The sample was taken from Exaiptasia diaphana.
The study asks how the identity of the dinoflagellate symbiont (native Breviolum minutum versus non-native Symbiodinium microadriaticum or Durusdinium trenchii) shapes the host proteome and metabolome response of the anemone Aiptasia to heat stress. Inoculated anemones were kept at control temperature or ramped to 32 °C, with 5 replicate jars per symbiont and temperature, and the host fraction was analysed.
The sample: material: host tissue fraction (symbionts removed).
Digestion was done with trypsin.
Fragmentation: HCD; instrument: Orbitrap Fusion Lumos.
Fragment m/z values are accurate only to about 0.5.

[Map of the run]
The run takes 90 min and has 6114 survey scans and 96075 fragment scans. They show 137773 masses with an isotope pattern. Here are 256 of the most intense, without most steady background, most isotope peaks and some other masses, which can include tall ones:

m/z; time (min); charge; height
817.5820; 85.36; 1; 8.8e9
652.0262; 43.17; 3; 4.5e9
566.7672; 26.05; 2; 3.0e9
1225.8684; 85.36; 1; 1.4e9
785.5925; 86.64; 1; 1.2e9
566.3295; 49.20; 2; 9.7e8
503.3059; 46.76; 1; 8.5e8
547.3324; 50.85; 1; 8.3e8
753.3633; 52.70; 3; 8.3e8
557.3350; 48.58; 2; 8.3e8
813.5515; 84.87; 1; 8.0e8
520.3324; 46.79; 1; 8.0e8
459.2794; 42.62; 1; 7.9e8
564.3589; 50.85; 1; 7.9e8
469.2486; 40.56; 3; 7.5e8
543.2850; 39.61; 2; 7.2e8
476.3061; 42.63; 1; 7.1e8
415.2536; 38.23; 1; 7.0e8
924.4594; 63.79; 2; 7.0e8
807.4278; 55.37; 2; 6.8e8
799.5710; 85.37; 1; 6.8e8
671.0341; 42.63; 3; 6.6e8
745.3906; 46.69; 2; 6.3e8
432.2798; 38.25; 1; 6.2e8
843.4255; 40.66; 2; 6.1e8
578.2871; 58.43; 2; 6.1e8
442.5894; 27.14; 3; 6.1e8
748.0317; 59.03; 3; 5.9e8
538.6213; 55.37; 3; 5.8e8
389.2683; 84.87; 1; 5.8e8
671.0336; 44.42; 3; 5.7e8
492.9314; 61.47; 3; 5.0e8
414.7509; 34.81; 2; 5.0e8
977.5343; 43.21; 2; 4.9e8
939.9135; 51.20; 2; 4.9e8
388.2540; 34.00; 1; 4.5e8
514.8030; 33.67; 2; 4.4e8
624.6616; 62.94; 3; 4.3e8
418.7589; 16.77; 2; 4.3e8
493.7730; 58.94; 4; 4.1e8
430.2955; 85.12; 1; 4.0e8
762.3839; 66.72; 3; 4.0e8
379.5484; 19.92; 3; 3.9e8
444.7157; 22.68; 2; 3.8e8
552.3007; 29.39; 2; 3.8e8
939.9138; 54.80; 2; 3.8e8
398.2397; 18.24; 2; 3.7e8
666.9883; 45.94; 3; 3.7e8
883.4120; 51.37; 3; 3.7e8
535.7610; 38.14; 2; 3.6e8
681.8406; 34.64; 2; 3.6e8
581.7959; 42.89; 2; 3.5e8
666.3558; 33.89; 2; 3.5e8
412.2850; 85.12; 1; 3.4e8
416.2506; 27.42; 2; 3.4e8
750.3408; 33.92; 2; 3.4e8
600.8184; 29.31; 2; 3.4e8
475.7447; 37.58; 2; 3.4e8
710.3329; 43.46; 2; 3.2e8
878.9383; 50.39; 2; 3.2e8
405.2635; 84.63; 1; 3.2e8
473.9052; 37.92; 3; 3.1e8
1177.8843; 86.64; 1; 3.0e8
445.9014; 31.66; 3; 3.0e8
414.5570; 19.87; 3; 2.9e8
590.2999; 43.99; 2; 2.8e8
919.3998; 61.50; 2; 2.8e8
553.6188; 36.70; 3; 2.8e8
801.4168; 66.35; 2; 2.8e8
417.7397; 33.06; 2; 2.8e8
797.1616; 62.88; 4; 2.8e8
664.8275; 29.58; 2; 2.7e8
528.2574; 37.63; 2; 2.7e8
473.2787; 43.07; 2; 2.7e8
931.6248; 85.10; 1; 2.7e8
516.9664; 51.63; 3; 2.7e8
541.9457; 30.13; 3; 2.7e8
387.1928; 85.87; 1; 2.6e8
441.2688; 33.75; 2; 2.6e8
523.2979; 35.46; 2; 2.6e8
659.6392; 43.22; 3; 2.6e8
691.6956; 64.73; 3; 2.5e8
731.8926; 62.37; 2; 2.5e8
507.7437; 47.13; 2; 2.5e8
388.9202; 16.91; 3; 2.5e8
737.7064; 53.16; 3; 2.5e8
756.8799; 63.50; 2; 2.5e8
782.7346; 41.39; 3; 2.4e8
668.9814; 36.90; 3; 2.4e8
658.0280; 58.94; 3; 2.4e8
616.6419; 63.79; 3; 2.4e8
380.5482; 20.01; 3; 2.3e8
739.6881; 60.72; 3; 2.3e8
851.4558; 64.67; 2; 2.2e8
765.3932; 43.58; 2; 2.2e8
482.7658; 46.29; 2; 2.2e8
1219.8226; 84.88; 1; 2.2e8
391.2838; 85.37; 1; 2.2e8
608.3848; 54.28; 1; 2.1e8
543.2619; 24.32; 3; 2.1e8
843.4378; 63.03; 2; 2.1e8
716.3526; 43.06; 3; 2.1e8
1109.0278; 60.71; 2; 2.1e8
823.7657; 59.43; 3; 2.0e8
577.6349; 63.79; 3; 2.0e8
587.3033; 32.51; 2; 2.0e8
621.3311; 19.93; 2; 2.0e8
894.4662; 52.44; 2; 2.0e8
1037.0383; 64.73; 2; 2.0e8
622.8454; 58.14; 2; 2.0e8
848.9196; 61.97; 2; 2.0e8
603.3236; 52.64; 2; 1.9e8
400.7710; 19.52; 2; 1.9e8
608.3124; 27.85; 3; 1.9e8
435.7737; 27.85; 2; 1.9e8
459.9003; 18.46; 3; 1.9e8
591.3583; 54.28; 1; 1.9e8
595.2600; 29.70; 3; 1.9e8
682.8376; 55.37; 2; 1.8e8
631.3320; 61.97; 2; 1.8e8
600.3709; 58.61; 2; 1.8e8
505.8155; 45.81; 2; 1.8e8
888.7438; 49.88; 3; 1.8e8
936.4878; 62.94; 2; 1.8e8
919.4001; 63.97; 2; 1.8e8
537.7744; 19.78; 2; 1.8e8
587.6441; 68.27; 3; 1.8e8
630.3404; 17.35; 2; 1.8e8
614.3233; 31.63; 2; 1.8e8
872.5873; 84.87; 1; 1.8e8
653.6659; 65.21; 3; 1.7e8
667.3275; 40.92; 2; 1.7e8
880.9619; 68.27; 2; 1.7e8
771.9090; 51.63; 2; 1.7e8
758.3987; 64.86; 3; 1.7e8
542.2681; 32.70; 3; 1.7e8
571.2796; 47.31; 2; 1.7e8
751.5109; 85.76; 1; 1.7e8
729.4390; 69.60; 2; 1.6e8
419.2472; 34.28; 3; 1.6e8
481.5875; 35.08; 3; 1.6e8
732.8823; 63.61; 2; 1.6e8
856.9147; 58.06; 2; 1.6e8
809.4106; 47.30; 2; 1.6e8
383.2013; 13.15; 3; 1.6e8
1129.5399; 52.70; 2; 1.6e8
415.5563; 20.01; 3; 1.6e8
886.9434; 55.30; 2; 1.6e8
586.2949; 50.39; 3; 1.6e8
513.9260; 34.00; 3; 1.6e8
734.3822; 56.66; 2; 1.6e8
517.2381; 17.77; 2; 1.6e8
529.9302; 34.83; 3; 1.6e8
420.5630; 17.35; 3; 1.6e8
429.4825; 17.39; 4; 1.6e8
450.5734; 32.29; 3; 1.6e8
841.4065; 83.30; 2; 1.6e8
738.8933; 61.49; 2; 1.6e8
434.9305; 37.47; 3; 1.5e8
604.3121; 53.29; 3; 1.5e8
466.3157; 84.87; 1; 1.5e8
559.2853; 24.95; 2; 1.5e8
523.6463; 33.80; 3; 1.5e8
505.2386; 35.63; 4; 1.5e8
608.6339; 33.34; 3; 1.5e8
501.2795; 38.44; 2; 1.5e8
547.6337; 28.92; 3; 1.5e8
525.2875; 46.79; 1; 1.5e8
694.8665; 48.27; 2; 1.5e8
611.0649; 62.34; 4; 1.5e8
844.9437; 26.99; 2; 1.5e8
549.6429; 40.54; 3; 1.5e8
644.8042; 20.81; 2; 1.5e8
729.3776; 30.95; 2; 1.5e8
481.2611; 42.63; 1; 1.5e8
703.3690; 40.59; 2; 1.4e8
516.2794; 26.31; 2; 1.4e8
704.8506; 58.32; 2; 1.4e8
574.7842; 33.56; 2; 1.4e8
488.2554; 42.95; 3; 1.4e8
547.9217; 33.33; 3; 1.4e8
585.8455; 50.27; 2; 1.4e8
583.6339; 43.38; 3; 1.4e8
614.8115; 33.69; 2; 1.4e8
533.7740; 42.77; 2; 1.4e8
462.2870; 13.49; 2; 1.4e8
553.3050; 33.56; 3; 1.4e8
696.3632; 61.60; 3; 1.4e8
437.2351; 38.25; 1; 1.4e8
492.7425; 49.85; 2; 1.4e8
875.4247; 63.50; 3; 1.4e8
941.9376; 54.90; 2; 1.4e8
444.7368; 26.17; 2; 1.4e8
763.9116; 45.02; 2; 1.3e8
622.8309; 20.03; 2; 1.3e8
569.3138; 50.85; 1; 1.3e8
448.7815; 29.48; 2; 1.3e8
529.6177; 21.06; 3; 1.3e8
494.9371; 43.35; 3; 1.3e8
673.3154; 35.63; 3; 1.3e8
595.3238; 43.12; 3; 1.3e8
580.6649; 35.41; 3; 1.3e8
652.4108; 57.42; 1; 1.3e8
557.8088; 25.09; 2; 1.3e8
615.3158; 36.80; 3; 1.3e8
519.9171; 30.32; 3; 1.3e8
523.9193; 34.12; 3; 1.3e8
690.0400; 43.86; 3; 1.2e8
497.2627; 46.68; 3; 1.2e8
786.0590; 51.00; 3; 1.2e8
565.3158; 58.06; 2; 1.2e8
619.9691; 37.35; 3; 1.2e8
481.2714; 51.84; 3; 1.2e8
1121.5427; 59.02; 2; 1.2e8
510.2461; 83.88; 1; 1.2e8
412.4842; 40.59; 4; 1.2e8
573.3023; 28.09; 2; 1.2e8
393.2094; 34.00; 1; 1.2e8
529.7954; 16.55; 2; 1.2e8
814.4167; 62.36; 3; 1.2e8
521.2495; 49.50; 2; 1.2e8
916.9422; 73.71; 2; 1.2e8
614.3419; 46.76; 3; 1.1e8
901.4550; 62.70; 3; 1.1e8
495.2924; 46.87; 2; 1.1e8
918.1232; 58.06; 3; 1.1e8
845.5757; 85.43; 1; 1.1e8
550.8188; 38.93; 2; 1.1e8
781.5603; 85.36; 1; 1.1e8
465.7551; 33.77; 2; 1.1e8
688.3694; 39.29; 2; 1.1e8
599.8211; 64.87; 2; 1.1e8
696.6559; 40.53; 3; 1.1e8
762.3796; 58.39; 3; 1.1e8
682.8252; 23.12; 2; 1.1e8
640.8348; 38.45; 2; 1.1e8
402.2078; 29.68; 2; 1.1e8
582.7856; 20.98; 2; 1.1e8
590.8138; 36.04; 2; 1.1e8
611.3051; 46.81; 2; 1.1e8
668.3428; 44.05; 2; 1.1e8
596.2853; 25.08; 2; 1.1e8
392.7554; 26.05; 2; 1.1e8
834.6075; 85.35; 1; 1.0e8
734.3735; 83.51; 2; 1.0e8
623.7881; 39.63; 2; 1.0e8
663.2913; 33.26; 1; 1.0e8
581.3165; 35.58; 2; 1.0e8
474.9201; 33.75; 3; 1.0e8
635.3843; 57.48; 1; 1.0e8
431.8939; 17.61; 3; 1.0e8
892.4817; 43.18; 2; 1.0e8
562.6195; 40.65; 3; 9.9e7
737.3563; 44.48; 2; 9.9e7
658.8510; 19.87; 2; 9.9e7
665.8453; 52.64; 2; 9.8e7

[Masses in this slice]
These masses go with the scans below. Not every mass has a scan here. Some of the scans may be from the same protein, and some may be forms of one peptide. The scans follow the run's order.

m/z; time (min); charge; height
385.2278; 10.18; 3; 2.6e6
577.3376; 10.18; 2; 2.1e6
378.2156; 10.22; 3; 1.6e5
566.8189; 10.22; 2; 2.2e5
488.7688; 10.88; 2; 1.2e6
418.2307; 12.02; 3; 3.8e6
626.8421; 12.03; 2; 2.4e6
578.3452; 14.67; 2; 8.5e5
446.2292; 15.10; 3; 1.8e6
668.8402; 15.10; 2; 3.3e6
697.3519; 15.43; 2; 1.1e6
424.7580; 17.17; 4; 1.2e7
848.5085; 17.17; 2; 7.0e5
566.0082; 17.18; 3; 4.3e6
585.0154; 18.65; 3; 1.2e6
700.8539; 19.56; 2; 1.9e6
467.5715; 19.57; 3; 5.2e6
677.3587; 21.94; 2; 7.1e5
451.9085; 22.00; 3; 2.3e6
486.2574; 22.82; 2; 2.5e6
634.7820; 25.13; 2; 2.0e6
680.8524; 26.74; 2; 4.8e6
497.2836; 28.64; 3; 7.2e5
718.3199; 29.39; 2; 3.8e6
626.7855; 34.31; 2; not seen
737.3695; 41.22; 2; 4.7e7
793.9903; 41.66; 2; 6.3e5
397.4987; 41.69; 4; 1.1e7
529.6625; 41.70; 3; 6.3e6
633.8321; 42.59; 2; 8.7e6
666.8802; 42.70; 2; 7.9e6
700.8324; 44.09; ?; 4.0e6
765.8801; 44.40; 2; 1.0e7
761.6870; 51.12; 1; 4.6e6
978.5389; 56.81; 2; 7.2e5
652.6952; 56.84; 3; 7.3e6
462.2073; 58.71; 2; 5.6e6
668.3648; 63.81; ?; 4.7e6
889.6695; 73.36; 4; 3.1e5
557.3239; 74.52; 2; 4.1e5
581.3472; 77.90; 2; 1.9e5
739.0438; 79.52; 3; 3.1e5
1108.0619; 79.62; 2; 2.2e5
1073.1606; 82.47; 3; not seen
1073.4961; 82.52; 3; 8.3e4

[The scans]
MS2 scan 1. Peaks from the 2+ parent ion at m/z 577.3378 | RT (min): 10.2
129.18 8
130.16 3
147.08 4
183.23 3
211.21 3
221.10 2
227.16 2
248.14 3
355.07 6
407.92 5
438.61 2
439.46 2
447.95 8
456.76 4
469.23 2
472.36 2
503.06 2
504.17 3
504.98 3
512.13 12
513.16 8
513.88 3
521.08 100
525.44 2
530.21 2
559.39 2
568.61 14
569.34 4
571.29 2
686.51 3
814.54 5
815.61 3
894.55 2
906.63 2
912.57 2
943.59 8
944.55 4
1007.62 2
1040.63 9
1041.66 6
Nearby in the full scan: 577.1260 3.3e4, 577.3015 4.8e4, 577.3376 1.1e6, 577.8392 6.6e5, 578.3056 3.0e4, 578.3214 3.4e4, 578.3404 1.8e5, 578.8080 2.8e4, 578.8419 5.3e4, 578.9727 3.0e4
Annotation:
ion	m/z
y1	147.08
y2	248.14
y5	530.21
y6	686.51
y7	814.54
y7^2	407.92
y8	943.59
y8^2	472.36
y9	1040.63
y9^2	521.08
b2	211.21
b8	906.63
b9	1007.62
y1-H2O	129.18
a2	183.23
precursor-H2O^2	568.61
y7 iso1	815.61
y8 iso1	944.55
y9 iso1	1041.66
Best candidate: IPEKRPNATK
Est. probability: 99%
Source protein: Protein kinase domain-containing protein (A0A913YEG5)

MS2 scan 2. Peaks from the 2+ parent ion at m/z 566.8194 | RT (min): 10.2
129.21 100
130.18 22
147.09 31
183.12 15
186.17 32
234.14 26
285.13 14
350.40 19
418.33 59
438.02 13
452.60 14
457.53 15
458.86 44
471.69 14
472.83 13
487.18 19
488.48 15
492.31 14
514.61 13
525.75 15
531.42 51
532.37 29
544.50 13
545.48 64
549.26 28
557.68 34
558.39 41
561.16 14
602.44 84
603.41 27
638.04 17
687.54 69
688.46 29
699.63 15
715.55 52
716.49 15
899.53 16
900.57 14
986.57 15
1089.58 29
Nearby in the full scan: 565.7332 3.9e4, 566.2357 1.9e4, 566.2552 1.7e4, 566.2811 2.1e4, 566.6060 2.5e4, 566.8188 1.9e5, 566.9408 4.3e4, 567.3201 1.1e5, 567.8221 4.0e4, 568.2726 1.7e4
Annotation:
ion	m/z
y1	147.09
y2	234.14
y4	418.33
y5	531.42
b2	285.13
b4	487.18
b5	602.44
b6	715.55
b8	899.53
b9	986.57
a1	129.21
precursor-H2O^2	557.68
b5 iso1	603.41
b6 iso1	716.49
Best candidate: RKTTDIPSSK
Est. probability: 99%
Source protein: Protein kinase domain-containing protein (A0A913YEG5)

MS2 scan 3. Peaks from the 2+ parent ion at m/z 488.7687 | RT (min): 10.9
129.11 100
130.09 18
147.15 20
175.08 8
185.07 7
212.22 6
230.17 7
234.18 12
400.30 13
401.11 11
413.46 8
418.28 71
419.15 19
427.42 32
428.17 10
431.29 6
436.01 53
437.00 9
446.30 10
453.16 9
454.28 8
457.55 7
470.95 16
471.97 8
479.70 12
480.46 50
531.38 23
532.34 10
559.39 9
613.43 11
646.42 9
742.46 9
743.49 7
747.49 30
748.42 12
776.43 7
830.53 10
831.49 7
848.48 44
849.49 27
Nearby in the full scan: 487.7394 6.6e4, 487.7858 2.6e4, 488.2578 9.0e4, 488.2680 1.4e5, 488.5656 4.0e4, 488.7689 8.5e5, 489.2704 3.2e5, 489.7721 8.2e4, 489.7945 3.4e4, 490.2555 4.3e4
Compared with scan 2, the neutral mass is about 156.10 Da lighter. The peaks in common include that scan's y1, y2, y4 and y5. Moved by the same mass: that scan's b5 to 446.30 (b4 here), b6 to 559.39 (b5 here), b8 to 743.49 (b7 here), b9 to 830.53 (b8 here).
Annotation:
ion	m/z
y1	147.15
y2	234.18
y4	418.28
y5	531.38
y6	646.42
y7	747.49
y8	848.48
b2	230.17
b4	446.30
b5	559.39
b7	743.49
b8	830.53
y1-H2O	129.11
y4-H2O	400.30
b2-H2O	212.22
precursor-H2O^2	479.70
y4 iso1	419.15
y5 iso1	532.34
y7 iso1	748.42
y8 iso1	849.49
Best candidate: KTTDIPSSK
Est. probability: 99%
Source protein: Protein kinase domain-containing protein (A0A913YEG5)

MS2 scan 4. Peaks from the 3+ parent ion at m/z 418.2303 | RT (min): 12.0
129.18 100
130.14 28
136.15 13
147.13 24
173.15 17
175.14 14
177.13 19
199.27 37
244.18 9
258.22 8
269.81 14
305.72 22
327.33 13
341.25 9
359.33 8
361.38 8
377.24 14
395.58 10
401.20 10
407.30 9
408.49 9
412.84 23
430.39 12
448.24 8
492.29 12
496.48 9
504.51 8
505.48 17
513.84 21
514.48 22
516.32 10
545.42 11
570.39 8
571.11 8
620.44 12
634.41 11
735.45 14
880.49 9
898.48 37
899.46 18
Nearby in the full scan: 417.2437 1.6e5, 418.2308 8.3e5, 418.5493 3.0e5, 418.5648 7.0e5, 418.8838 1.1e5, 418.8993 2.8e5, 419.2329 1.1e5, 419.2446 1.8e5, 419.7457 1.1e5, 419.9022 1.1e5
Annotation:
ion	m/z
y1	147.13
y3	377.24
y4	492.29
y5	620.44
y6	735.45
y7	898.48
y8^2	513.84
y9^2	570.39
y1-H2O	129.18
y2-H2O	258.22
y7-H2O	880.49
a2	199.27
a3	327.33
y6-H2O^2 or y3-H2O	359.33
Y immonium	136.15
y7 iso1	899.46
Best candidate: LIKYDKDTEK
Est. probability: 99%
Source protein: Protein kinase domain-containing protein (A0A913YEG5)

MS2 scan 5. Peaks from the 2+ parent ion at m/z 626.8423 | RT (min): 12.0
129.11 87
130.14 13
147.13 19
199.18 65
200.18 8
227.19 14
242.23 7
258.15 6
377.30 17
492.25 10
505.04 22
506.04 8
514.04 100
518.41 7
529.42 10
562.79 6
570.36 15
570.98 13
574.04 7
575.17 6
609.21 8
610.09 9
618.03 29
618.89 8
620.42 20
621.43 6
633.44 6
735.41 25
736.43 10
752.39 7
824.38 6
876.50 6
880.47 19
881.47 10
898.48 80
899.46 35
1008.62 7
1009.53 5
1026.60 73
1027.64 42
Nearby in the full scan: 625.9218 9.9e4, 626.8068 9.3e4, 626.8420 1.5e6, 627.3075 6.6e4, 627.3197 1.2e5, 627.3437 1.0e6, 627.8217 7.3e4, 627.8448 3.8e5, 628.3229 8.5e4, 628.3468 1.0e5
The same neutral mass as scan 4, in a different charge state and at about the same time. Recurring here: scan 4's y1, y3, y4, y5, y6, y7, y8^2 and y9^2.
Annotation:
ion	m/z
y1	147.13
y3	377.30
y4	492.25
y5	620.42
y6	735.41
y7	898.48
y8	1026.60
y8^2	514.04
y9^2	570.36
b2	227.19
b4	518.41
b5	633.44
b7	876.50
y1-H2O	129.11
y2-H2O	258.15
y7-H2O	880.47
y8-H2O	1008.62
y8-H2O^2	505.04
a2	199.18
precursor-H2O^2	618.03
y5 iso1	621.43
y6 iso1	736.43
y7 iso1	899.46
y8 iso1	1027.64
Best candidate: LIKYDKDTEK
Est. probability: 99%
Source protein: Protein kinase domain-containing protein (A0A913YEG5)

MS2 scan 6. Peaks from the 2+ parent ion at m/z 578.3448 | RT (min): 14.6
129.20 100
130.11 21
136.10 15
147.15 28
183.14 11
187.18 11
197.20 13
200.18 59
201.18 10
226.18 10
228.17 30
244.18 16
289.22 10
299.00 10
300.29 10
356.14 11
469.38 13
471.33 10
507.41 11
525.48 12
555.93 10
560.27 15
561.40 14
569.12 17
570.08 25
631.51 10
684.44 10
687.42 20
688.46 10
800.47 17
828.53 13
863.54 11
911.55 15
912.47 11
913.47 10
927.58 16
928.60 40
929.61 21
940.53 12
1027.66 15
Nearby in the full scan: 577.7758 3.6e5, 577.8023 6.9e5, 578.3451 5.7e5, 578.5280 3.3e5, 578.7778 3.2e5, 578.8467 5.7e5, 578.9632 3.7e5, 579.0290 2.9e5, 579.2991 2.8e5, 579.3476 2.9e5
Annotation:
ion	m/z
y1	147.15
y3	289.22
y7	687.42
y8	800.47
y9	928.60
y10	1027.66
b2	228.17
b3	356.14
b4	469.38
y1-H2O	129.20
y9-NH3	911.55
a2 or y2-H2O	200.18
y7 iso1	688.46
y9-NH3 iso1	912.47
y9 iso1	929.61
Best candidate: KVQIGNVQAAK
Est. probability: 99%
Source protein: T-complex protein 1 subunit gamma (A0A913YNL1)

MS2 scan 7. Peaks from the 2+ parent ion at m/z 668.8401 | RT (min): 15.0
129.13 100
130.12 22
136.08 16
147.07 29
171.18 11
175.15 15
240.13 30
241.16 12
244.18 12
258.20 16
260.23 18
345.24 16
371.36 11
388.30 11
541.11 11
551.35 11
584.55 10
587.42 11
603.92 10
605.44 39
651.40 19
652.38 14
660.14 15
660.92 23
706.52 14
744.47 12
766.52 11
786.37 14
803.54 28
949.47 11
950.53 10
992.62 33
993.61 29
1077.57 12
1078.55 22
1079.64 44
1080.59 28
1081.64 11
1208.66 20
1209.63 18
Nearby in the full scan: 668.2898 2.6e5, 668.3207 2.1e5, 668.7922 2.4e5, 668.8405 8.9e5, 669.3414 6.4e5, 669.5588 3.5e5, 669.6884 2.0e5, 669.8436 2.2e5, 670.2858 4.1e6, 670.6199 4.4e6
Annotation:
ion	m/z
y1	147.07
y2	260.23
y3	388.30
y4	551.35
y5	652.38
y6	766.52
y8	992.62
y9	1079.64
y10	1208.66
b2	258.20
b3	345.24
b7	786.37
b8	949.47
b9	1077.57
y1-H2O	129.13
y3-NH3	371.36
b2-H2O	240.13
precursor-H2O^2	660.14
Y immonium	136.08
y9 iso1	1080.59
y10 iso1	1209.63
Best candidate: KESPENTYQIK
Est. probability: 99%
Source protein: Protein kinase domain-containing protein (A0A913YEG5)

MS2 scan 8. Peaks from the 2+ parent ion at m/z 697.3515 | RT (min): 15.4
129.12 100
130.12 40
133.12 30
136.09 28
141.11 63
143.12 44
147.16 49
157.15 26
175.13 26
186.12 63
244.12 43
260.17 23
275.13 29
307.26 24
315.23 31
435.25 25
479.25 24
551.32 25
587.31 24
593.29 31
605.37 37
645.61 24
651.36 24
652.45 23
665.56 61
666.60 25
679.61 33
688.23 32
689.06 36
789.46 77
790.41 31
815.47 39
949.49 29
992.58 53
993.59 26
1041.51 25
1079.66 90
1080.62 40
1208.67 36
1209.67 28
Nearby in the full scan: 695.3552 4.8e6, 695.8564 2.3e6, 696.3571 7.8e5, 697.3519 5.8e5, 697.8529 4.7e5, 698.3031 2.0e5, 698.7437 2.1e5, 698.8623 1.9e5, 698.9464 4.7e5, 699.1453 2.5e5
Against scan 7, this peptide measures about 57.02 Da heavier. Recurring here: that scan's y1, y2, y4, y5, y8, y9 and y10. Moved by the same mass: that scan's b2 to 315.23.
Annotation:
ion	m/z
y1	147.16
y2	260.17
y4	551.32
y5	652.45
y8	992.58
y9	1079.66
y10	1208.67
b1	186.12
b2	315.23
y1-H2O	129.12
precursor-H2O^2	688.23
Y immonium	136.09
y8 iso1	993.59
y9 iso1	1080.62
y10 iso1	1209.67
Best candidate: [Carbamidomethyl]-KESPENTYQIK
Est. probability: 85%
Could also be: K[Carbamidomethyl]ESPENTYQIK, 5%
Same sequence; the site is what is uncertain.
Source protein: Protein kinase domain-containing protein (A0A913YEG5)

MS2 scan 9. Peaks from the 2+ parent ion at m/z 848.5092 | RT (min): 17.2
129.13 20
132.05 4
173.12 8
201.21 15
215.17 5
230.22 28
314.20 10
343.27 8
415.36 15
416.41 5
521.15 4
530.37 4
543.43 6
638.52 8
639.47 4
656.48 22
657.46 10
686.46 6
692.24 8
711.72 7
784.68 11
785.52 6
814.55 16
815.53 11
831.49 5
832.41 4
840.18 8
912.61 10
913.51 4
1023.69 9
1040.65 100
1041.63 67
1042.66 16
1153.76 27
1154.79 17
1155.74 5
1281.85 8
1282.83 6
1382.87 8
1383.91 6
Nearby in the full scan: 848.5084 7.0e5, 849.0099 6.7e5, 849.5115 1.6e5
Compared with scan 1, the neutral mass is about 542.34 Da heavier. Shared peaks include that scan's y5, y6, y7, y9 and y9^2.
Annotation:
ion	m/z
y5	530.37
y6	686.46
y7	814.55
y9	1040.65
y9^2	521.15
y10	1153.76
y11	1281.85
y12	1382.87
y12^2	692.24
b2	201.21
b3	314.20
b4	415.36
b5	543.43
b6	656.48
y1-H2O	129.13
y2-H2O	230.22
y9-NH3	1023.69
b6-H2O	638.52
a2	173.12
b4 iso1	416.41
b6 iso1	657.46
y7 iso1	815.53
y9 iso1	1041.63
y10 iso1	1154.79
y11 iso1	1282.83
y12 iso1	1383.91
Best candidate: SLITKIPEKRPNATK
Est. probability: 99%
Source protein: Protein kinase domain-containing protein (A0A913YEG5)

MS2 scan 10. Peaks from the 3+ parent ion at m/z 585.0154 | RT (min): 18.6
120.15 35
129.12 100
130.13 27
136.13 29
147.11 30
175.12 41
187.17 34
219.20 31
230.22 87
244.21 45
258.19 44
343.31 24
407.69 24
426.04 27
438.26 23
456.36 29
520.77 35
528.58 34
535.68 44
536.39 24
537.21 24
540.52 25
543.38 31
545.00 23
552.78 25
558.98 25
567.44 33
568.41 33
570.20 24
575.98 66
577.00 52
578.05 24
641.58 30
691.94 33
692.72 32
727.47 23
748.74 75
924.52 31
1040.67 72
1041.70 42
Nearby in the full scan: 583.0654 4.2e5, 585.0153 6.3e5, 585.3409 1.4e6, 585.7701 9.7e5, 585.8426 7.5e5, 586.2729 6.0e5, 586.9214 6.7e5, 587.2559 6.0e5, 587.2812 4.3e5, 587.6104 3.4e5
Against scan 9, the neutral mass is about 57.02 Da heavier. Recurring here: scan 9's y9, y9^2 and y12^2. Shifted by that mass: that scan's b2 to 258.19.
Annotation:
ion	m/z
y1	147.11
y7^2	407.69
y9	1040.67
y9^2	520.77
y11^2	641.58
y12^2	691.94
y13^2	748.74
b2	258.19
b14^3	536.39
y1-H2O	129.12
a2	230.22
a3	343.31
y9 iso1	1041.70
Best candidate: [Carbamidomethyl]-SLITKIPEKRPNATK
Est. probability: 70%
Source protein: Protein kinase domain-containing protein (A0A913YEG5), if the peptide is right

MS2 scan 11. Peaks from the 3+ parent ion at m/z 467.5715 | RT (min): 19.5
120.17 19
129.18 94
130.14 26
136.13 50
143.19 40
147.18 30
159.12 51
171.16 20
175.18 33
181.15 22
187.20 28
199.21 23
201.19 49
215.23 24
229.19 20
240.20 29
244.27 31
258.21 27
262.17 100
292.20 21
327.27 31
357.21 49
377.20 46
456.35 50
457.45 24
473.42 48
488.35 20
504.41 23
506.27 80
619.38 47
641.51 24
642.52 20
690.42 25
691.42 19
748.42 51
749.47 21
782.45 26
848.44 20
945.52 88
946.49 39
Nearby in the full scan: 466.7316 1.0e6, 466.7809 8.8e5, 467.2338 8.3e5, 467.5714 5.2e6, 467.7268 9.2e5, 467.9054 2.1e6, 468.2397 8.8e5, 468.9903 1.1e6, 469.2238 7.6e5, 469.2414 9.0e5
Annotation:
ion	m/z
y1	175.18
y2	262.17
y3	377.20
y4	506.27
y5	619.38
y8	848.44
y9	945.52
y9^2	473.42
b2	229.19
b3	357.21
b4	456.35
b8	782.45
y4-H2O	488.35
a2	201.19
y9 iso1	946.49
Best candidate: VEKVPGGDIEDSR
Est. probability: 99%
Source protein: T-complex protein 1 subunit gamma (A0A913YNL1)

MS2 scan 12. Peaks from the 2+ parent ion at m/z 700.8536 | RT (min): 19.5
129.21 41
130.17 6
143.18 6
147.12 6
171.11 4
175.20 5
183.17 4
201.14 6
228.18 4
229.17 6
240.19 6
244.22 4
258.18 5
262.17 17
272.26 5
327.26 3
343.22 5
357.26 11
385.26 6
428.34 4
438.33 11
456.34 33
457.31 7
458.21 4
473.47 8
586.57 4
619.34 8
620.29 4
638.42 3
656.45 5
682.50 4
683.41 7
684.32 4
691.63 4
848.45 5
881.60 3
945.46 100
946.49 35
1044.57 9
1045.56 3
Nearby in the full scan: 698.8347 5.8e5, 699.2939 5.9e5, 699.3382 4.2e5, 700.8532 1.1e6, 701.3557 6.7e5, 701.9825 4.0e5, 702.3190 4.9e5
The same neutral mass as scan 11, at another charge and at about the same time. Recurring here: that scan's b3, b4, y1, y2, y5, y8, y9 and y9^2.
Annotation:
ion	m/z
y1	175.20
y2	262.17
y5	619.34
y8	848.45
y9	945.46
y9^2	473.47
y10	1044.57
b2	229.17
b3	357.26
b4	456.34
y2-H2O	244.22
b4-H2O	438.33
a2	201.14
a4	428.34
b4 iso1	457.31
y5 iso1	620.29
y9 iso1	946.49
y10 iso1	1045.56
Best candidate: VEKVPGGDIEDSR
Est. probability: 99%
Source protein: T-complex protein 1 subunit gamma (A0A913YNL1)

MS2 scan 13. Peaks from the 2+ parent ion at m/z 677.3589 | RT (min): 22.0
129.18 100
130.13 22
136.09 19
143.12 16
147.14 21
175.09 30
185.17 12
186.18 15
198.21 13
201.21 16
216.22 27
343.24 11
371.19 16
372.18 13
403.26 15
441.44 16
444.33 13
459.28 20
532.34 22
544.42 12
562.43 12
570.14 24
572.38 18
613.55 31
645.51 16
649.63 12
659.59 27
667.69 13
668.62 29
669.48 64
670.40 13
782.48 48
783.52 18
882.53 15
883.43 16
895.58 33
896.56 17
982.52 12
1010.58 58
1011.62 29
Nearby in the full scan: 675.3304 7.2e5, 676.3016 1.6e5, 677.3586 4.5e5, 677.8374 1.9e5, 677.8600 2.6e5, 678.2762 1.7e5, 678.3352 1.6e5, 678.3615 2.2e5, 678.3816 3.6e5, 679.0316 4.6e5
Annotation:
ion	m/z
y1	175.09
y3	403.26
y4	532.34
y5	669.48
y6	782.48
y7	895.58
y8	1010.58
y9^2	570.14
y10^2	613.55
b2	129.18
b3	216.22
b5	459.28
b6	572.38
b7^2	343.24
b3-H2O	198.21
a6	544.42
precursor-H2O^2	668.62
y5 iso1	670.40
y6 iso1	783.52
y7 iso1	896.56
y8 iso1	1011.62
Best candidate: GASKDILHEVER
Est. probability: 99%
Source protein: T-complex protein 1 subunit gamma (A0A913YNL1)

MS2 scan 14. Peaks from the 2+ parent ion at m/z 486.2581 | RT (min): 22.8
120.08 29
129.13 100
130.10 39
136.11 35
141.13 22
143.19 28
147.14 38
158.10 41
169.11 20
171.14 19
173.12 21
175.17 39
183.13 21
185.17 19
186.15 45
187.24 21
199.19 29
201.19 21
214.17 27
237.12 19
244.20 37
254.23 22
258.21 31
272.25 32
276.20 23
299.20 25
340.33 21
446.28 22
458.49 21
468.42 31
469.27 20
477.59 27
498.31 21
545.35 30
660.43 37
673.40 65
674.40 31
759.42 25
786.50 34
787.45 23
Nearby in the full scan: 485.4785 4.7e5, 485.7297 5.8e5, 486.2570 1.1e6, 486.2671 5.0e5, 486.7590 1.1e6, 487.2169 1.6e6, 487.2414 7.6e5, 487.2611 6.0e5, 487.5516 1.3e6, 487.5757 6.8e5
Annotation:
ion	m/z
y1	175.17
y2	272.25
y4	545.35
y5	673.40
y6	786.50
b2	186.15
b3	299.20
y2-H2O	254.23
b2-NH3	169.11
a2	158.10
precursor-H2O^2	477.59
y5 iso1	674.40
Best candidate: NAIQC[Carbamidomethyl]IPR
Est. probability: 85%
Source protein: Uncharacterized protein (A0A913YVR2)

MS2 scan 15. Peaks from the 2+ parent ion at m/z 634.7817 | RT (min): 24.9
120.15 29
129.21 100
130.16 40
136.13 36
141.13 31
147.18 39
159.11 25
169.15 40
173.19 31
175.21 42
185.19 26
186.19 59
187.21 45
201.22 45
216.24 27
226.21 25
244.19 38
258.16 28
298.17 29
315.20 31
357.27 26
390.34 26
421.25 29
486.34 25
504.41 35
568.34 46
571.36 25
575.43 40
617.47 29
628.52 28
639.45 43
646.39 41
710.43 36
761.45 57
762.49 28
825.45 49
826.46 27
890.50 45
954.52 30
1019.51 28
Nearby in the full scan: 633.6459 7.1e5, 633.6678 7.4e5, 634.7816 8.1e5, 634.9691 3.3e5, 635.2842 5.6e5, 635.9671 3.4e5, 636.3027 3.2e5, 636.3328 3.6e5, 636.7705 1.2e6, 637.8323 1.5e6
Annotation:
ion	m/z
y1	175.21
y3	421.25
y4	568.34
y5	639.45
y6	710.43
y7	825.45
y8	954.52
b2	186.19
b3	315.20
b2-NH3	169.15
b3-NH3	298.17
F immonium	120.15
y7 iso1	826.46
Best candidate: ANEEDAAFVM[Oxidation]R
Est. probability: 99%
Source protein: Protein kinase domain-containing protein (A0A913YEG5)

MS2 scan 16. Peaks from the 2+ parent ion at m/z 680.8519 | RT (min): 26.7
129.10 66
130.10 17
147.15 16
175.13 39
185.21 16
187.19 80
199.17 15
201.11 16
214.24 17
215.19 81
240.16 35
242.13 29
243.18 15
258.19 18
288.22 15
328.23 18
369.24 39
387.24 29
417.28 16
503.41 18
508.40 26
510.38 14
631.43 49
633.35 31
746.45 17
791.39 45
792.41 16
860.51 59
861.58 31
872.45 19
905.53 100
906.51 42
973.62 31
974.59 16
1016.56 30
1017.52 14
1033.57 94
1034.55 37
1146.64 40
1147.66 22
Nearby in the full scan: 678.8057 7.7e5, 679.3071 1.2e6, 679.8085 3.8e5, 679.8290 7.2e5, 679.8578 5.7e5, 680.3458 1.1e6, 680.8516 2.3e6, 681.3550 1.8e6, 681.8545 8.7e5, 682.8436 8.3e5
Annotation:
ion	m/z
y1	175.13
y2	288.22
y4	503.41
y6	631.43
y7	791.39
y8	905.53
y9	1033.57
y10	1146.64
b2	215.19
b3	328.23
y7-H2O^2	387.24
y9-NH3	1016.56
y9-H2O^2	508.40
a2	187.19
y7 iso1	792.41
y8 iso1	906.51
y9-NH3 iso1	1017.52
y9 iso1	1034.55
y10 iso1	1147.66
Best candidate: TLIQNC[Carbamidomethyl]GANTIR
Est. probability: 98%
Source protein: T-complex protein 1 subunit gamma (A0A913YNL1)

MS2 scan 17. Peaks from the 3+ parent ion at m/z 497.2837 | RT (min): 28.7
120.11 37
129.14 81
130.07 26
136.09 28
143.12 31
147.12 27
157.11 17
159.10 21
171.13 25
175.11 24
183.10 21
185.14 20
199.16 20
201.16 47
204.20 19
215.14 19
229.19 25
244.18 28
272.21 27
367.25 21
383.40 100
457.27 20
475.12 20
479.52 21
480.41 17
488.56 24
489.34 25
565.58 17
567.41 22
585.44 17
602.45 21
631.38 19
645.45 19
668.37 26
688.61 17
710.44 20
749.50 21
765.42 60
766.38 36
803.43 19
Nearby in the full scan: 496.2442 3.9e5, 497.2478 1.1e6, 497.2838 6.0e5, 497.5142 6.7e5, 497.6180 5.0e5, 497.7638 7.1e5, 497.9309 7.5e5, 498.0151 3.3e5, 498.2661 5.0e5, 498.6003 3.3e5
Annotation:
ion	m/z
y1	147.12
y2	244.18
y6	602.45
y9^2	457.27
y11^3	383.40
b2	171.13
b10^2	488.56
y1-H2O	129.14
y6-NH3	585.44
b10-H2O^2	479.52
a2	143.12
Best candidate: IGATHPLTPSGLTPK
Est. probability: 95%
Source protein: Enkurin domain-containing protein (A0A913Y9Z3)

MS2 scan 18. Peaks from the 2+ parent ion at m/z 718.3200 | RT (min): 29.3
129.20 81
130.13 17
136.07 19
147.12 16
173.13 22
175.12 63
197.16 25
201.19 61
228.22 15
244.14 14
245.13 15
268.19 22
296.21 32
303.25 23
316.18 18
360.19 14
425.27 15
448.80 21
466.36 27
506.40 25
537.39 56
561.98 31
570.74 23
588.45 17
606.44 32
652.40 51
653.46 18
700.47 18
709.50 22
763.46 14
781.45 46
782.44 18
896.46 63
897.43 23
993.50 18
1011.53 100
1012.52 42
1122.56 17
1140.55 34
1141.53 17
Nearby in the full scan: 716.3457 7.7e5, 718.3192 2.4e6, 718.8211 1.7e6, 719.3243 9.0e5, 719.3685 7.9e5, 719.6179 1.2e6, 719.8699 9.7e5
Annotation:
ion	m/z
y1	175.12
y2	303.25
y3	466.36
y4	537.39
y5	652.40
y6	781.45
y7	896.46
y7^2	448.80
y8	1011.53
y8^2	506.40
y9	1140.55
y9^2	570.74
y10^2	606.44
b3	296.21
b4	425.27
y6-H2O	763.46
y8-H2O	993.50
y9-H2O	1122.56
y9-H2O^2	561.98
a2	197.16
a3	268.19
precursor-H2O^2	709.50
Y immonium	136.07
y5 iso1	653.46
y6 iso1	782.44
y7 iso1	897.43
y8 iso1	1012.52
y9 iso1	1141.53
Best candidate: [Gln->pyro-Glu]-QLAEDDEDAYKR
Est. probability: 99%
Source protein: Large ribosomal subunit protein uL18 (A0A913WQR0)

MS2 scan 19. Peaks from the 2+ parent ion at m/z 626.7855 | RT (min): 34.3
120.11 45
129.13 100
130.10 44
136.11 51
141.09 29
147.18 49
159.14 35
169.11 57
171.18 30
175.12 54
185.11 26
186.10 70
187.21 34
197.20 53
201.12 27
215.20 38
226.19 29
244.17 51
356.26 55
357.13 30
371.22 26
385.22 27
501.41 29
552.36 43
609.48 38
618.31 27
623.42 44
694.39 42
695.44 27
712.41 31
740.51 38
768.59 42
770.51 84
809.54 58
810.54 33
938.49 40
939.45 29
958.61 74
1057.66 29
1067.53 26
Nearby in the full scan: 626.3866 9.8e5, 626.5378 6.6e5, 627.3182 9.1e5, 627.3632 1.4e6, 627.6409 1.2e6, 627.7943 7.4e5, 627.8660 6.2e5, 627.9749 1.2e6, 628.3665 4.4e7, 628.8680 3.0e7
Compared with scan 15, this peptide measures about 15.99 Da lighter. Shared peaks include scan 15's b2 and y1. Moved by the same mass: scan 15's y4 to 552.36, y5 to 623.42, y6 to 694.39, y7 to 809.54, y8 to 938.49.
Annotation:
ion	m/z
y1	175.12
y4	552.36
y5	623.42
y6	694.39
y7	809.54
y8	938.49
y9	1067.53
b2	186.10
b2-NH3	169.11
F immonium	120.11
y7 iso1	810.54
y8 iso1	939.45
Best candidate: ANEEDAAFVMR
Est. probability: 99%
Source protein: Protein kinase domain-containing protein (A0A913YEG5)

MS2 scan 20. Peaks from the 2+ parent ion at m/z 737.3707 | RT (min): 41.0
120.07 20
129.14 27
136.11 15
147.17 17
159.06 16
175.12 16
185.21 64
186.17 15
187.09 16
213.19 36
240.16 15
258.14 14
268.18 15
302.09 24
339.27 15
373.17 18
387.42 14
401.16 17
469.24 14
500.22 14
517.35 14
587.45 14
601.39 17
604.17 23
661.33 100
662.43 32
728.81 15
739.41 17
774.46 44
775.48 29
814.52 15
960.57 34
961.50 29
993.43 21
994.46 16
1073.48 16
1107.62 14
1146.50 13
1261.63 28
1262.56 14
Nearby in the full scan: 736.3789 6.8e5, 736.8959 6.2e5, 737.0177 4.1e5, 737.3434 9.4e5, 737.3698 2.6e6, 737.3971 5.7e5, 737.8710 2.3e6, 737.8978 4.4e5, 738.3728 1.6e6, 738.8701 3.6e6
Annotation:
ion	m/z
y1	147.17
y5	517.35
y7	661.33
y8	774.46
y9	960.57
y11	1146.50
y12	1261.63
b2	213.19
y1-H2O	129.14
y2-NH3	258.14
y5-NH3	500.22
a2	185.21
W immonium	159.06
y7 iso1	662.43
y8 iso1	775.48
y12 iso1	1262.56
Best candidate: VLDGEWLGSGNAQK
Est. probability: 99%
Source protein: Protein kinase domain-containing protein (A0A913YEG5)

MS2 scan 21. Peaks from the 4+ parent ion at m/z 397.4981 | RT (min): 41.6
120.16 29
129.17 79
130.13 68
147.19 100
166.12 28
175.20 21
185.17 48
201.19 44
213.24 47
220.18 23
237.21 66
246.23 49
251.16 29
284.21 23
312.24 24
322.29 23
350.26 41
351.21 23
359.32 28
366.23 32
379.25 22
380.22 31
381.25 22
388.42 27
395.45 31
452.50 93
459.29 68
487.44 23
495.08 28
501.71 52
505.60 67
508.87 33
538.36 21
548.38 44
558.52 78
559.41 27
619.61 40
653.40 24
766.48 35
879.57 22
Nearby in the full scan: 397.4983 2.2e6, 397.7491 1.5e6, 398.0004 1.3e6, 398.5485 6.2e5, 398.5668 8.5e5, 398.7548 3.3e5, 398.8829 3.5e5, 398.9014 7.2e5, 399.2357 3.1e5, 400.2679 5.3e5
Annotation:
ion	m/z
y1	147.19
y2	246.23
y3	359.32
y9^2	505.60
y11^2	619.61
y12^3	459.29
b2	213.24
b3	350.26
b9^2	501.71
b10^2	558.52
y1-H2O	129.17
a2	185.17
a3	322.29
Best candidate: IVHLDVRPANILVK
Est. probability: 95%
Source protein: Protein kinase domain-containing protein (A0A913YEG5)

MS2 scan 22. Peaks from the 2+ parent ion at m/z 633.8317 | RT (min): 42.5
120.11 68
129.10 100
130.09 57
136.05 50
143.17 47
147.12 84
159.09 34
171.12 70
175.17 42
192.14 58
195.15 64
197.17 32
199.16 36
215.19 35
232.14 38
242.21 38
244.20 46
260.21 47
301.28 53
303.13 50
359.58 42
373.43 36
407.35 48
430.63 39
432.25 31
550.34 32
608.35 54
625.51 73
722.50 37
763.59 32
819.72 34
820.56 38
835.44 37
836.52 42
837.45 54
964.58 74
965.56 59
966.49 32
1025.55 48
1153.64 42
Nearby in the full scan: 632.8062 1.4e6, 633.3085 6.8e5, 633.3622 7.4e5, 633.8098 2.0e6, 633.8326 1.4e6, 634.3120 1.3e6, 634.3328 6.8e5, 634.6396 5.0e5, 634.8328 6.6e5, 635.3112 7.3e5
Annotation:
ion	m/z
y1	147.12
y2	260.21
y3	407.35
y6	722.50
y7	837.45
y9	1025.55
y11	1153.64
b2	171.12
b3	242.21
y1-H2O	129.10
a2	143.17
F immonium	120.11
Best candidate: LGASTDSDIFIK
Est. probability: 99%
Source protein: PLAT domain-containing protein (A0A913XBJ7)

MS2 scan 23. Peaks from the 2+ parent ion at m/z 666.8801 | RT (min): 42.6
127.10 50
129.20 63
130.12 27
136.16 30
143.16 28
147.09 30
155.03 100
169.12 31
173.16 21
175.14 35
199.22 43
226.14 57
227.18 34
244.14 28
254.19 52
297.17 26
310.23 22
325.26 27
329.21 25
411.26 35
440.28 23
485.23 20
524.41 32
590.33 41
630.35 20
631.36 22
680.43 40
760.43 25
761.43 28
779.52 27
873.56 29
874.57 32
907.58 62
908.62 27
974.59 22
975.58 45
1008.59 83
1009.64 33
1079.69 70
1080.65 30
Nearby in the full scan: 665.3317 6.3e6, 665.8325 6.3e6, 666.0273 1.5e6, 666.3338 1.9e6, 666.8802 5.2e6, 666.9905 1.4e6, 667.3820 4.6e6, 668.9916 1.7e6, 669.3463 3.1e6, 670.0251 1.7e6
Annotation:
ion	m/z
y1	147.09
y2	310.23
y3	411.26
y4	524.41
y6	680.43
y7	779.52
y9	907.58
y10	1008.59
y11	1079.69
y12^2	590.33
b2	155.03
b3	254.19
b4	325.26
y1-H2O	129.20
y7-H2O	761.43
a2	127.10
a3	226.14
a4	297.17
Y immonium	136.16
y9 iso1	908.62
y10 iso1	1009.64
y11 iso1	1080.65
Best candidate: GPVATGAVGVLTYK
Est. probability: 99%
Source protein: Actinoporin (A0A913X8E7)

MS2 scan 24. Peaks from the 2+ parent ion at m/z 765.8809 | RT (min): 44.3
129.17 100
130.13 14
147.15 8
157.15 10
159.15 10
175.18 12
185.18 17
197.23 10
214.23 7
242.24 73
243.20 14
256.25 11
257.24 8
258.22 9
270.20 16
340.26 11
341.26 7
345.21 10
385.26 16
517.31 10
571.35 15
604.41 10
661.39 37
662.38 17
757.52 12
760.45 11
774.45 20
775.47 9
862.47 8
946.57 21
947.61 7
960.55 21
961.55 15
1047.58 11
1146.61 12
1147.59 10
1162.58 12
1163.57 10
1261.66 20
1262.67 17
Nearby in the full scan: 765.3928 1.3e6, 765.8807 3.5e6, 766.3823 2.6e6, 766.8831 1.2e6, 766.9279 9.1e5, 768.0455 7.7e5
Relative to scan 20, this peptide measures about 57.02 Da heavier. Recurring here: scan 20's y1, y5, y7, y8, y9, y11 and y12. Moved by the same mass: scan 20's b2 to 270.20.
Annotation:
ion	m/z
y1	147.15
y5	517.31
y6	604.41
y7	661.39
y8	774.45
y9	960.55
y11	1146.61
y12	1261.66
b1	157.15
b2	270.20
b3	385.26
b5	571.35
y2-NH3	258.22
a1	129.17
a2	242.24
W immonium	159.15
y7 iso1	662.38
y8 iso1	775.47
y9 iso1	961.55
y11 iso1	1147.59
y12 iso1	1262.67
Best candidate: [Carbamidomethyl]-VLDGEWLGSGNAQK
Est. probability: 90%
Source protein: Protein kinase domain-containing protein (A0A913YEG5)

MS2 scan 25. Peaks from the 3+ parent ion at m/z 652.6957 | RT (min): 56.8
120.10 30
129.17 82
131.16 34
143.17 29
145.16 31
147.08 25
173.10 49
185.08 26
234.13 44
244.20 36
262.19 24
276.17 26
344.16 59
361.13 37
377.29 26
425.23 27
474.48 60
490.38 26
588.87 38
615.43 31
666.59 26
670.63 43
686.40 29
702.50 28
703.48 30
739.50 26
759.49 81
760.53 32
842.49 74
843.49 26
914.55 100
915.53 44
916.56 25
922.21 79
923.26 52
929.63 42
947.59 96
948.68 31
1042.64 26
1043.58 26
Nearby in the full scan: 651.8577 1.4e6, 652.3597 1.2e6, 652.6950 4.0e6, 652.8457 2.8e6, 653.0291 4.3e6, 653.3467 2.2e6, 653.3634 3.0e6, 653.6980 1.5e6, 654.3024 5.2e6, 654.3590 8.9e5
Annotation:
ion	m/z
y1	147.08
y2	276.17
y3	377.29
y4	490.38
y6	702.50
y12^2	670.63
y16^2	922.21
y16^3	615.43
y1-H2O	129.17
a3	361.13
y8 or b8	914.55
y9 or b9	1042.64
Best candidate: IC[Carbamidomethyl]DEVIALKPDLVITEK
Est. probability: 99%
Source protein: T-complex protein 1 subunit gamma (A0A913YNL1)

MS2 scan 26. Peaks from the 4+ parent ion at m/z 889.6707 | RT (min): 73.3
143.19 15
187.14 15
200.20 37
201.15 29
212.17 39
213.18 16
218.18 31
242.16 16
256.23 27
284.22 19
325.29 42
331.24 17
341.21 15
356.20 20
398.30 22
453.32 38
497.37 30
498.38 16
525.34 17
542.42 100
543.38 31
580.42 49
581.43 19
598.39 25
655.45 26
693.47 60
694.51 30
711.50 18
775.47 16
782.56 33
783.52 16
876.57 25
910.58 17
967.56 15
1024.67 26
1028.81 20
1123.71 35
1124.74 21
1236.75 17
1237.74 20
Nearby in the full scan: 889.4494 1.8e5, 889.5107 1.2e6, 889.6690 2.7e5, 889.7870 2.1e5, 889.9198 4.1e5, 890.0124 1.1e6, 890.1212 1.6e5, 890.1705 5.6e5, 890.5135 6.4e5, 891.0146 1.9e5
Annotation:
ion	m/z
y6	775.47
y7	876.57
y10	1237.74
y27^3	1028.81
y3-NH3	341.21
b3-H2O	356.20
Best candidate: EEDVGTGAGLFEINKFGDEYFTFITEC[Carbamidomethyl]KNPK
Est. probability: 60%
Source protein: T-complex protein 1 subunit gamma (A0A913YNL1), if the peptide is right

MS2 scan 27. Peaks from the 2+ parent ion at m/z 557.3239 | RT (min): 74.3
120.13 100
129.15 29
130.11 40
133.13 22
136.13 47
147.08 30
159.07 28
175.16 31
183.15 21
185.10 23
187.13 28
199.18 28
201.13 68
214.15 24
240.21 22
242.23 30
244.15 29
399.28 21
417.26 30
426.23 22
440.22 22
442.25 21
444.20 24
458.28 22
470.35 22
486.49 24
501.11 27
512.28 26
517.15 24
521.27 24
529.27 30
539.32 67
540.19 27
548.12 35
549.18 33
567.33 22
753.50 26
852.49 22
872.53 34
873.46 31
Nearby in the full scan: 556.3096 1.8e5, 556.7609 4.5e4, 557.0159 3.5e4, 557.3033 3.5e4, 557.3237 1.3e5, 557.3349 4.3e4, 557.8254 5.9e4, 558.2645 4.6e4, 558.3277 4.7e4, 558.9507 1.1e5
Annotation: no assignments
Best candidate: no reliable match

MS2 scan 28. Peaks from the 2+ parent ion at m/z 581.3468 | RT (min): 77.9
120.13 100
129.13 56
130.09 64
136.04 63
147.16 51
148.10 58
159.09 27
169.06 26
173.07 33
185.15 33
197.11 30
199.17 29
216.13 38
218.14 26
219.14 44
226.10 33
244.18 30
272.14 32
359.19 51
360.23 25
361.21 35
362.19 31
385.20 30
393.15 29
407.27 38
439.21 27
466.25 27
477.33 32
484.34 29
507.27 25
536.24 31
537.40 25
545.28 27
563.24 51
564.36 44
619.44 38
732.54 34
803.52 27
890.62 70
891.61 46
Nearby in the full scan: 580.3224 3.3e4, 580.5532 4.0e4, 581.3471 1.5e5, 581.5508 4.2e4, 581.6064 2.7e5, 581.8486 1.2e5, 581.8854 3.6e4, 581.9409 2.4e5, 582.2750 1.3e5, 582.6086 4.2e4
Annotation:
ion	m/z
y1	147.16
y3	407.27
y5	619.44
y6	732.54
y7	803.52
y8	890.62
b2	173.07
b3	272.14
b4	359.19
y1-H2O	129.13
a3	244.18
F immonium	120.13
y8 iso1	891.61
Best candidate: DGVSALLVFLK
Est. probability: 99%
Source protein: TOG domain-containing protein (A0A913WWC4)

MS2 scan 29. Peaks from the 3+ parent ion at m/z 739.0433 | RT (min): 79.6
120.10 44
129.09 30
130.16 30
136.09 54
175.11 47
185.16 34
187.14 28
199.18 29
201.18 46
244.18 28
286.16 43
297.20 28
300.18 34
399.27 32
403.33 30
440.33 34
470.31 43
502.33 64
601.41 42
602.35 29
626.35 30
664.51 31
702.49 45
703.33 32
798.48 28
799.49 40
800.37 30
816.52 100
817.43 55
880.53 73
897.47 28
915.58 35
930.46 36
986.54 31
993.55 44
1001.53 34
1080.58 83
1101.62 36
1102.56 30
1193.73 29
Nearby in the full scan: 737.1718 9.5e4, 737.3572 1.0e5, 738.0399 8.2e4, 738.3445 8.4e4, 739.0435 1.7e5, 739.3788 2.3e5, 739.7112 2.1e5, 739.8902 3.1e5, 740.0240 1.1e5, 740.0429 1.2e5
Annotation:
ion	m/z
y1	175.11
y3	403.33
y4	502.33
y5	601.41
y6	702.49
y7	816.52
y8	915.58
y10	1101.62
b2	244.18
b8	930.46
b9	1001.53
y7-H2O	798.48
y8-H2O	897.47
y9 or y18^2	986.54
y10 iso1	1102.56
Best candidate: WGDLAC[Carbamidomethyl]NIALDAVNTVVIDR
Est. probability: 99%
Source protein: T-complex protein 1 subunit gamma (A0A913YNL1)

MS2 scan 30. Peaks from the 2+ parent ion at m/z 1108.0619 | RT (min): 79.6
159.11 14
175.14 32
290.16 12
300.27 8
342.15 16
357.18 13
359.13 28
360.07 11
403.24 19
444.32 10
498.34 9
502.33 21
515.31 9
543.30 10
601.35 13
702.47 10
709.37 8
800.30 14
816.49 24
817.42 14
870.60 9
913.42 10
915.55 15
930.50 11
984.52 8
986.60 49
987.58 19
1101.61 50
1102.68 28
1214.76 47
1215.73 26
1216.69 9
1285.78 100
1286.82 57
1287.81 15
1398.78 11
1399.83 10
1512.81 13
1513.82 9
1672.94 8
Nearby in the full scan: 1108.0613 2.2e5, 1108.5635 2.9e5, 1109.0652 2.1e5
The same neutral mass as scan 29, in a different charge state and at about the same time. Recurring here: scan 29's y1, y3, y4, y5, y6, y7, y8 and y10.
Annotation:
ion	m/z
y1	175.14
y2	290.16
y3	403.24
y4	502.33
y5	601.35
y6	702.47
y7	816.49
y8	915.55
y9	986.60
y10	1101.61
y11	1214.76
y12	1285.78
y13	1398.78
y14	1512.81
y15	1672.94
b3	359.13
b5	543.30
b8	930.50
b3-NH3	342.15
b7-NH3	800.30
b8-NH3	913.42
b9-NH3	984.52
a4	444.32
a5	515.31
y9 iso1	987.58
y10 iso1	1102.68
y11 iso1	1215.73
y12 iso1	1286.82
y13 iso1	1399.83
Best candidate: WGDLAC[Carbamidomethyl]NIALDAVNTVVIDR
Est. probability: 99%
Source protein: T-complex protein 1 subunit gamma (A0A913YNL1)

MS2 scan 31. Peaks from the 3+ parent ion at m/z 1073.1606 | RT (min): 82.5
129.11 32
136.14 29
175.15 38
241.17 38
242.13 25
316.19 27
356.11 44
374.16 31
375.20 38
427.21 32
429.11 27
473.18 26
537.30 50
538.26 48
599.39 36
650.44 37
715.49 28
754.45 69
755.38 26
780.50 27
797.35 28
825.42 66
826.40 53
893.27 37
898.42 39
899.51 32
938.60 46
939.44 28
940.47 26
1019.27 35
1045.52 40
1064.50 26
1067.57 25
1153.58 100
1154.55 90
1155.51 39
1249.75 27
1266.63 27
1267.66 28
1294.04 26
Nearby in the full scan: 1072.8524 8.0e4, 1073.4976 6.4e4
Annotation:
ion	m/z
y4	537.30
y5	650.44
y6	797.35
y7	898.42
y8	1045.52
y14^2	893.27
y22^2	1294.04
b3	374.16
b4	473.18
b6^2	316.19
y1-H2O	129.11
b3-H2O	356.11
Y immonium	136.14
Best candidate: EEDVGTGAGLFEINKFGDEYFTFITEC[Carbamidomethyl]K via the M+1 peak
Est. probability: 85%
Source protein: T-complex protein 1 subunit gamma (A0A913YNL1)

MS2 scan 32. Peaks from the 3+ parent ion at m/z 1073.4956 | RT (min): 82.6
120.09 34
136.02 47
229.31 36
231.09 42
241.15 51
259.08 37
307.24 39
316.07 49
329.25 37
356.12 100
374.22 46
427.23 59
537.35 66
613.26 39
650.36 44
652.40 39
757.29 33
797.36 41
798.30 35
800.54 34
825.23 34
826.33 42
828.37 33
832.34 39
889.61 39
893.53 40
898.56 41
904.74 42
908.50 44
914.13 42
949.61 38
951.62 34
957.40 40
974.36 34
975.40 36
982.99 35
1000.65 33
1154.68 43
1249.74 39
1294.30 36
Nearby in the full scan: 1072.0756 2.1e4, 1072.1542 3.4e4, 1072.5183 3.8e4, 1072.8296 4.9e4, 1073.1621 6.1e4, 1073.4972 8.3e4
Annotation:
ion	m/z
y2	307.24
y4	537.35
y5	650.36
y6	797.36
y7	898.56
b2	259.08
b3	374.22
b2-H2O	241.15
a2	231.09
F immonium	120.09
Y immonium	136.02
Best candidate: EEDVGTGAGLFEINKFGDEYFTFITEC[Carbamidomethyl]K via the M+2 peak
Est. probability: 90%
Source protein: T-complex protein 1 subunit gamma (A0A913YNL1)

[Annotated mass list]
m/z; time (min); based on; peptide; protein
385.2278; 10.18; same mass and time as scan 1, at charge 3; IPEKRPNATK; Protein kinase domain-containing protein (A0A913YEG5)
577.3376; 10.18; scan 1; IPEKRPNATK; Protein kinase domain-containing protein (A0A913YEG5)
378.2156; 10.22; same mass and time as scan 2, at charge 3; RKTTDIPSSK; Protein kinase domain-containing protein (A0A913YEG5)
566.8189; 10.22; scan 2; RKTTDIPSSK; Protein kinase domain-containing protein (A0A913YEG5)
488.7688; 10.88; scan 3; KTTDIPSSK; Protein kinase domain-containing protein (A0A913YEG5)
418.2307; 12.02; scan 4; LIKYDKDTEK; Protein kinase domain-containing protein (A0A913YEG5)
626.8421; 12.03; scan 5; LIKYDKDTEK; Protein kinase domain-containing protein (A0A913YEG5)
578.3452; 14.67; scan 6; KVQIGNVQAAK; T-complex protein 1 subunit gamma (A0A913YNL1)
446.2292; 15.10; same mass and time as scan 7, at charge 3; KESPENTYQIK; Protein kinase domain-containing protein (A0A913YEG5)
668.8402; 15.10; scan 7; KESPENTYQIK; Protein kinase domain-containing protein (A0A913YEG5)
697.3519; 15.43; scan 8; [Carbamidomethyl]-KESPENTYQIK (site uncertain); Protein kinase domain-containing protein (A0A913YEG5)
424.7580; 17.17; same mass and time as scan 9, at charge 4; SLITKIPEKRPNATK; Protein kinase domain-containing protein (A0A913YEG5)
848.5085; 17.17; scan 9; SLITKIPEKRPNATK; Protein kinase domain-containing protein (A0A913YEG5)
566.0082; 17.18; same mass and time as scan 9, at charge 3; SLITKIPEKRPNATK; Protein kinase domain-containing protein (A0A913YEG5)
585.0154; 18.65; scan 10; [Carbamidomethyl]-SLITKIPEKRPNATK (uncertain); Protein kinase domain-containing protein (A0A913YEG5), if the peptide is right
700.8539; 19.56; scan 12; VEKVPGGDIEDSR; T-complex protein 1 subunit gamma (A0A913YNL1)
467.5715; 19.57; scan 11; VEKVPGGDIEDSR; T-complex protein 1 subunit gamma (A0A913YNL1)
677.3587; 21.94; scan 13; GASKDILHEVER; T-complex protein 1 subunit gamma (A0A913YNL1)
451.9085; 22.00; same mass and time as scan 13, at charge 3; GASKDILHEVER; T-complex protein 1 subunit gamma (A0A913YNL1)
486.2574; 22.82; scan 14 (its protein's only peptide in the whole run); NAIQC[Carbamidomethyl]IPR; Uncharacterized protein (A0A913YVR2) (rests on one peptide)
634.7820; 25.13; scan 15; ANEEDAAFVM[Oxidation]R; Protein kinase domain-containing protein (A0A913YEG5)
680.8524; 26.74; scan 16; TLIQNC[Carbamidomethyl]GANTIR; T-complex protein 1 subunit gamma (A0A913YNL1)
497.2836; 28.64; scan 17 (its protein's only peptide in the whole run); IGATHPLTPSGLTPK; Enkurin domain-containing protein (A0A913Y9Z3) (rests on one peptide)
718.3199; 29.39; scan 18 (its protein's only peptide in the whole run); [Gln->pyro-Glu]-QLAEDDEDAYKR; Large ribosomal subunit protein uL18 (A0A913WQR0) (rests on one peptide)
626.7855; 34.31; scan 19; ANEEDAAFVMR; Protein kinase domain-containing protein (A0A913YEG5)
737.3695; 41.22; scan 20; VLDGEWLGSGNAQK; Protein kinase domain-containing protein (A0A913YEG5)
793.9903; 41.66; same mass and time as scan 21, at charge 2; IVHLDVRPANILVK; Protein kinase domain-containing protein (A0A913YEG5)
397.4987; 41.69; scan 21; IVHLDVRPANILVK; Protein kinase domain-containing protein (A0A913YEG5)
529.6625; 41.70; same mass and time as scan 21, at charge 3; IVHLDVRPANILVK; Protein kinase domain-containing protein (A0A913YEG5)
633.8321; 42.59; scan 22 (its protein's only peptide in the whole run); LGASTDSDIFIK; PLAT domain-containing protein (A0A913XBJ7) (rests on one peptide)
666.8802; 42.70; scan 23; GPVATGAVGVLTYK; Actinoporin (A0A913X8E7)
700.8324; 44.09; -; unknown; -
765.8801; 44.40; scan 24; [Carbamidomethyl]-VLDGEWLGSGNAQK; Protein kinase domain-containing protein (A0A913YEG5)
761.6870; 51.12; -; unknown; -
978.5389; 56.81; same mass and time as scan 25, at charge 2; IC[Carbamidomethyl]DEVIALKPDLVITEK; T-complex protein 1 subunit gamma (A0A913YNL1)
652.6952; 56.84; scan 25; IC[Carbamidomethyl]DEVIALKPDLVITEK; T-complex protein 1 subunit gamma (A0A913YNL1)
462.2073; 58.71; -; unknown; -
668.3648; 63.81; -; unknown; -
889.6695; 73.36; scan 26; EEDVGTGAGLFEINKFGDEYFTFITEC[Carbamidomethyl]KNPK (uncertain); T-complex protein 1 subunit gamma (A0A913YNL1), if the peptide is right
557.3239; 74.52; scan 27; unknown; -
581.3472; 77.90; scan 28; DGVSALLVFLK; TOG domain-containing protein (A0A913WWC4)
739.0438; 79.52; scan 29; WGDLAC[Carbamidomethyl]NIALDAVNTVVIDR; T-complex protein 1 subunit gamma (A0A913YNL1)
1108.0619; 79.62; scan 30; WGDLAC[Carbamidomethyl]NIALDAVNTVVIDR; T-complex protein 1 subunit gamma (A0A913YNL1)
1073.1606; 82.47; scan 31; EEDVGTGAGLFEINKFGDEYFTFITEC[Carbamidomethyl]K via the M+1 peak; T-complex protein 1 subunit gamma (A0A913YNL1)
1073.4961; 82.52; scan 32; EEDVGTGAGLFEINKFGDEYFTFITEC[Carbamidomethyl]K via the M+2 peak; T-complex protein 1 subunit gamma (A0A913YNL1)

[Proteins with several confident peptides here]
- Scans 1, 2, 3, 4, 5, 7, 8, 9, 15, 19, 20, 21 and 24: 9 peptides of Protein kinase domain-containing protein (A0A913YEG5). These scans cover residues 18-28, 55-64, 116-126, 140-153 and 256-294 of its 349 residues. Scan 10 may belong here too.
- Scans 6, 11, 12, 13, 16, 25, 29, 30, 31 and 32: 7 peptides of T-complex protein 1 subunit gamma (A0A913YNL1). These scans cover residues 17-27, 165-184, 199-211, 276-292, 338-365, 376-387 and 448-459 of its 547 residues. Scan 26 may belong here too.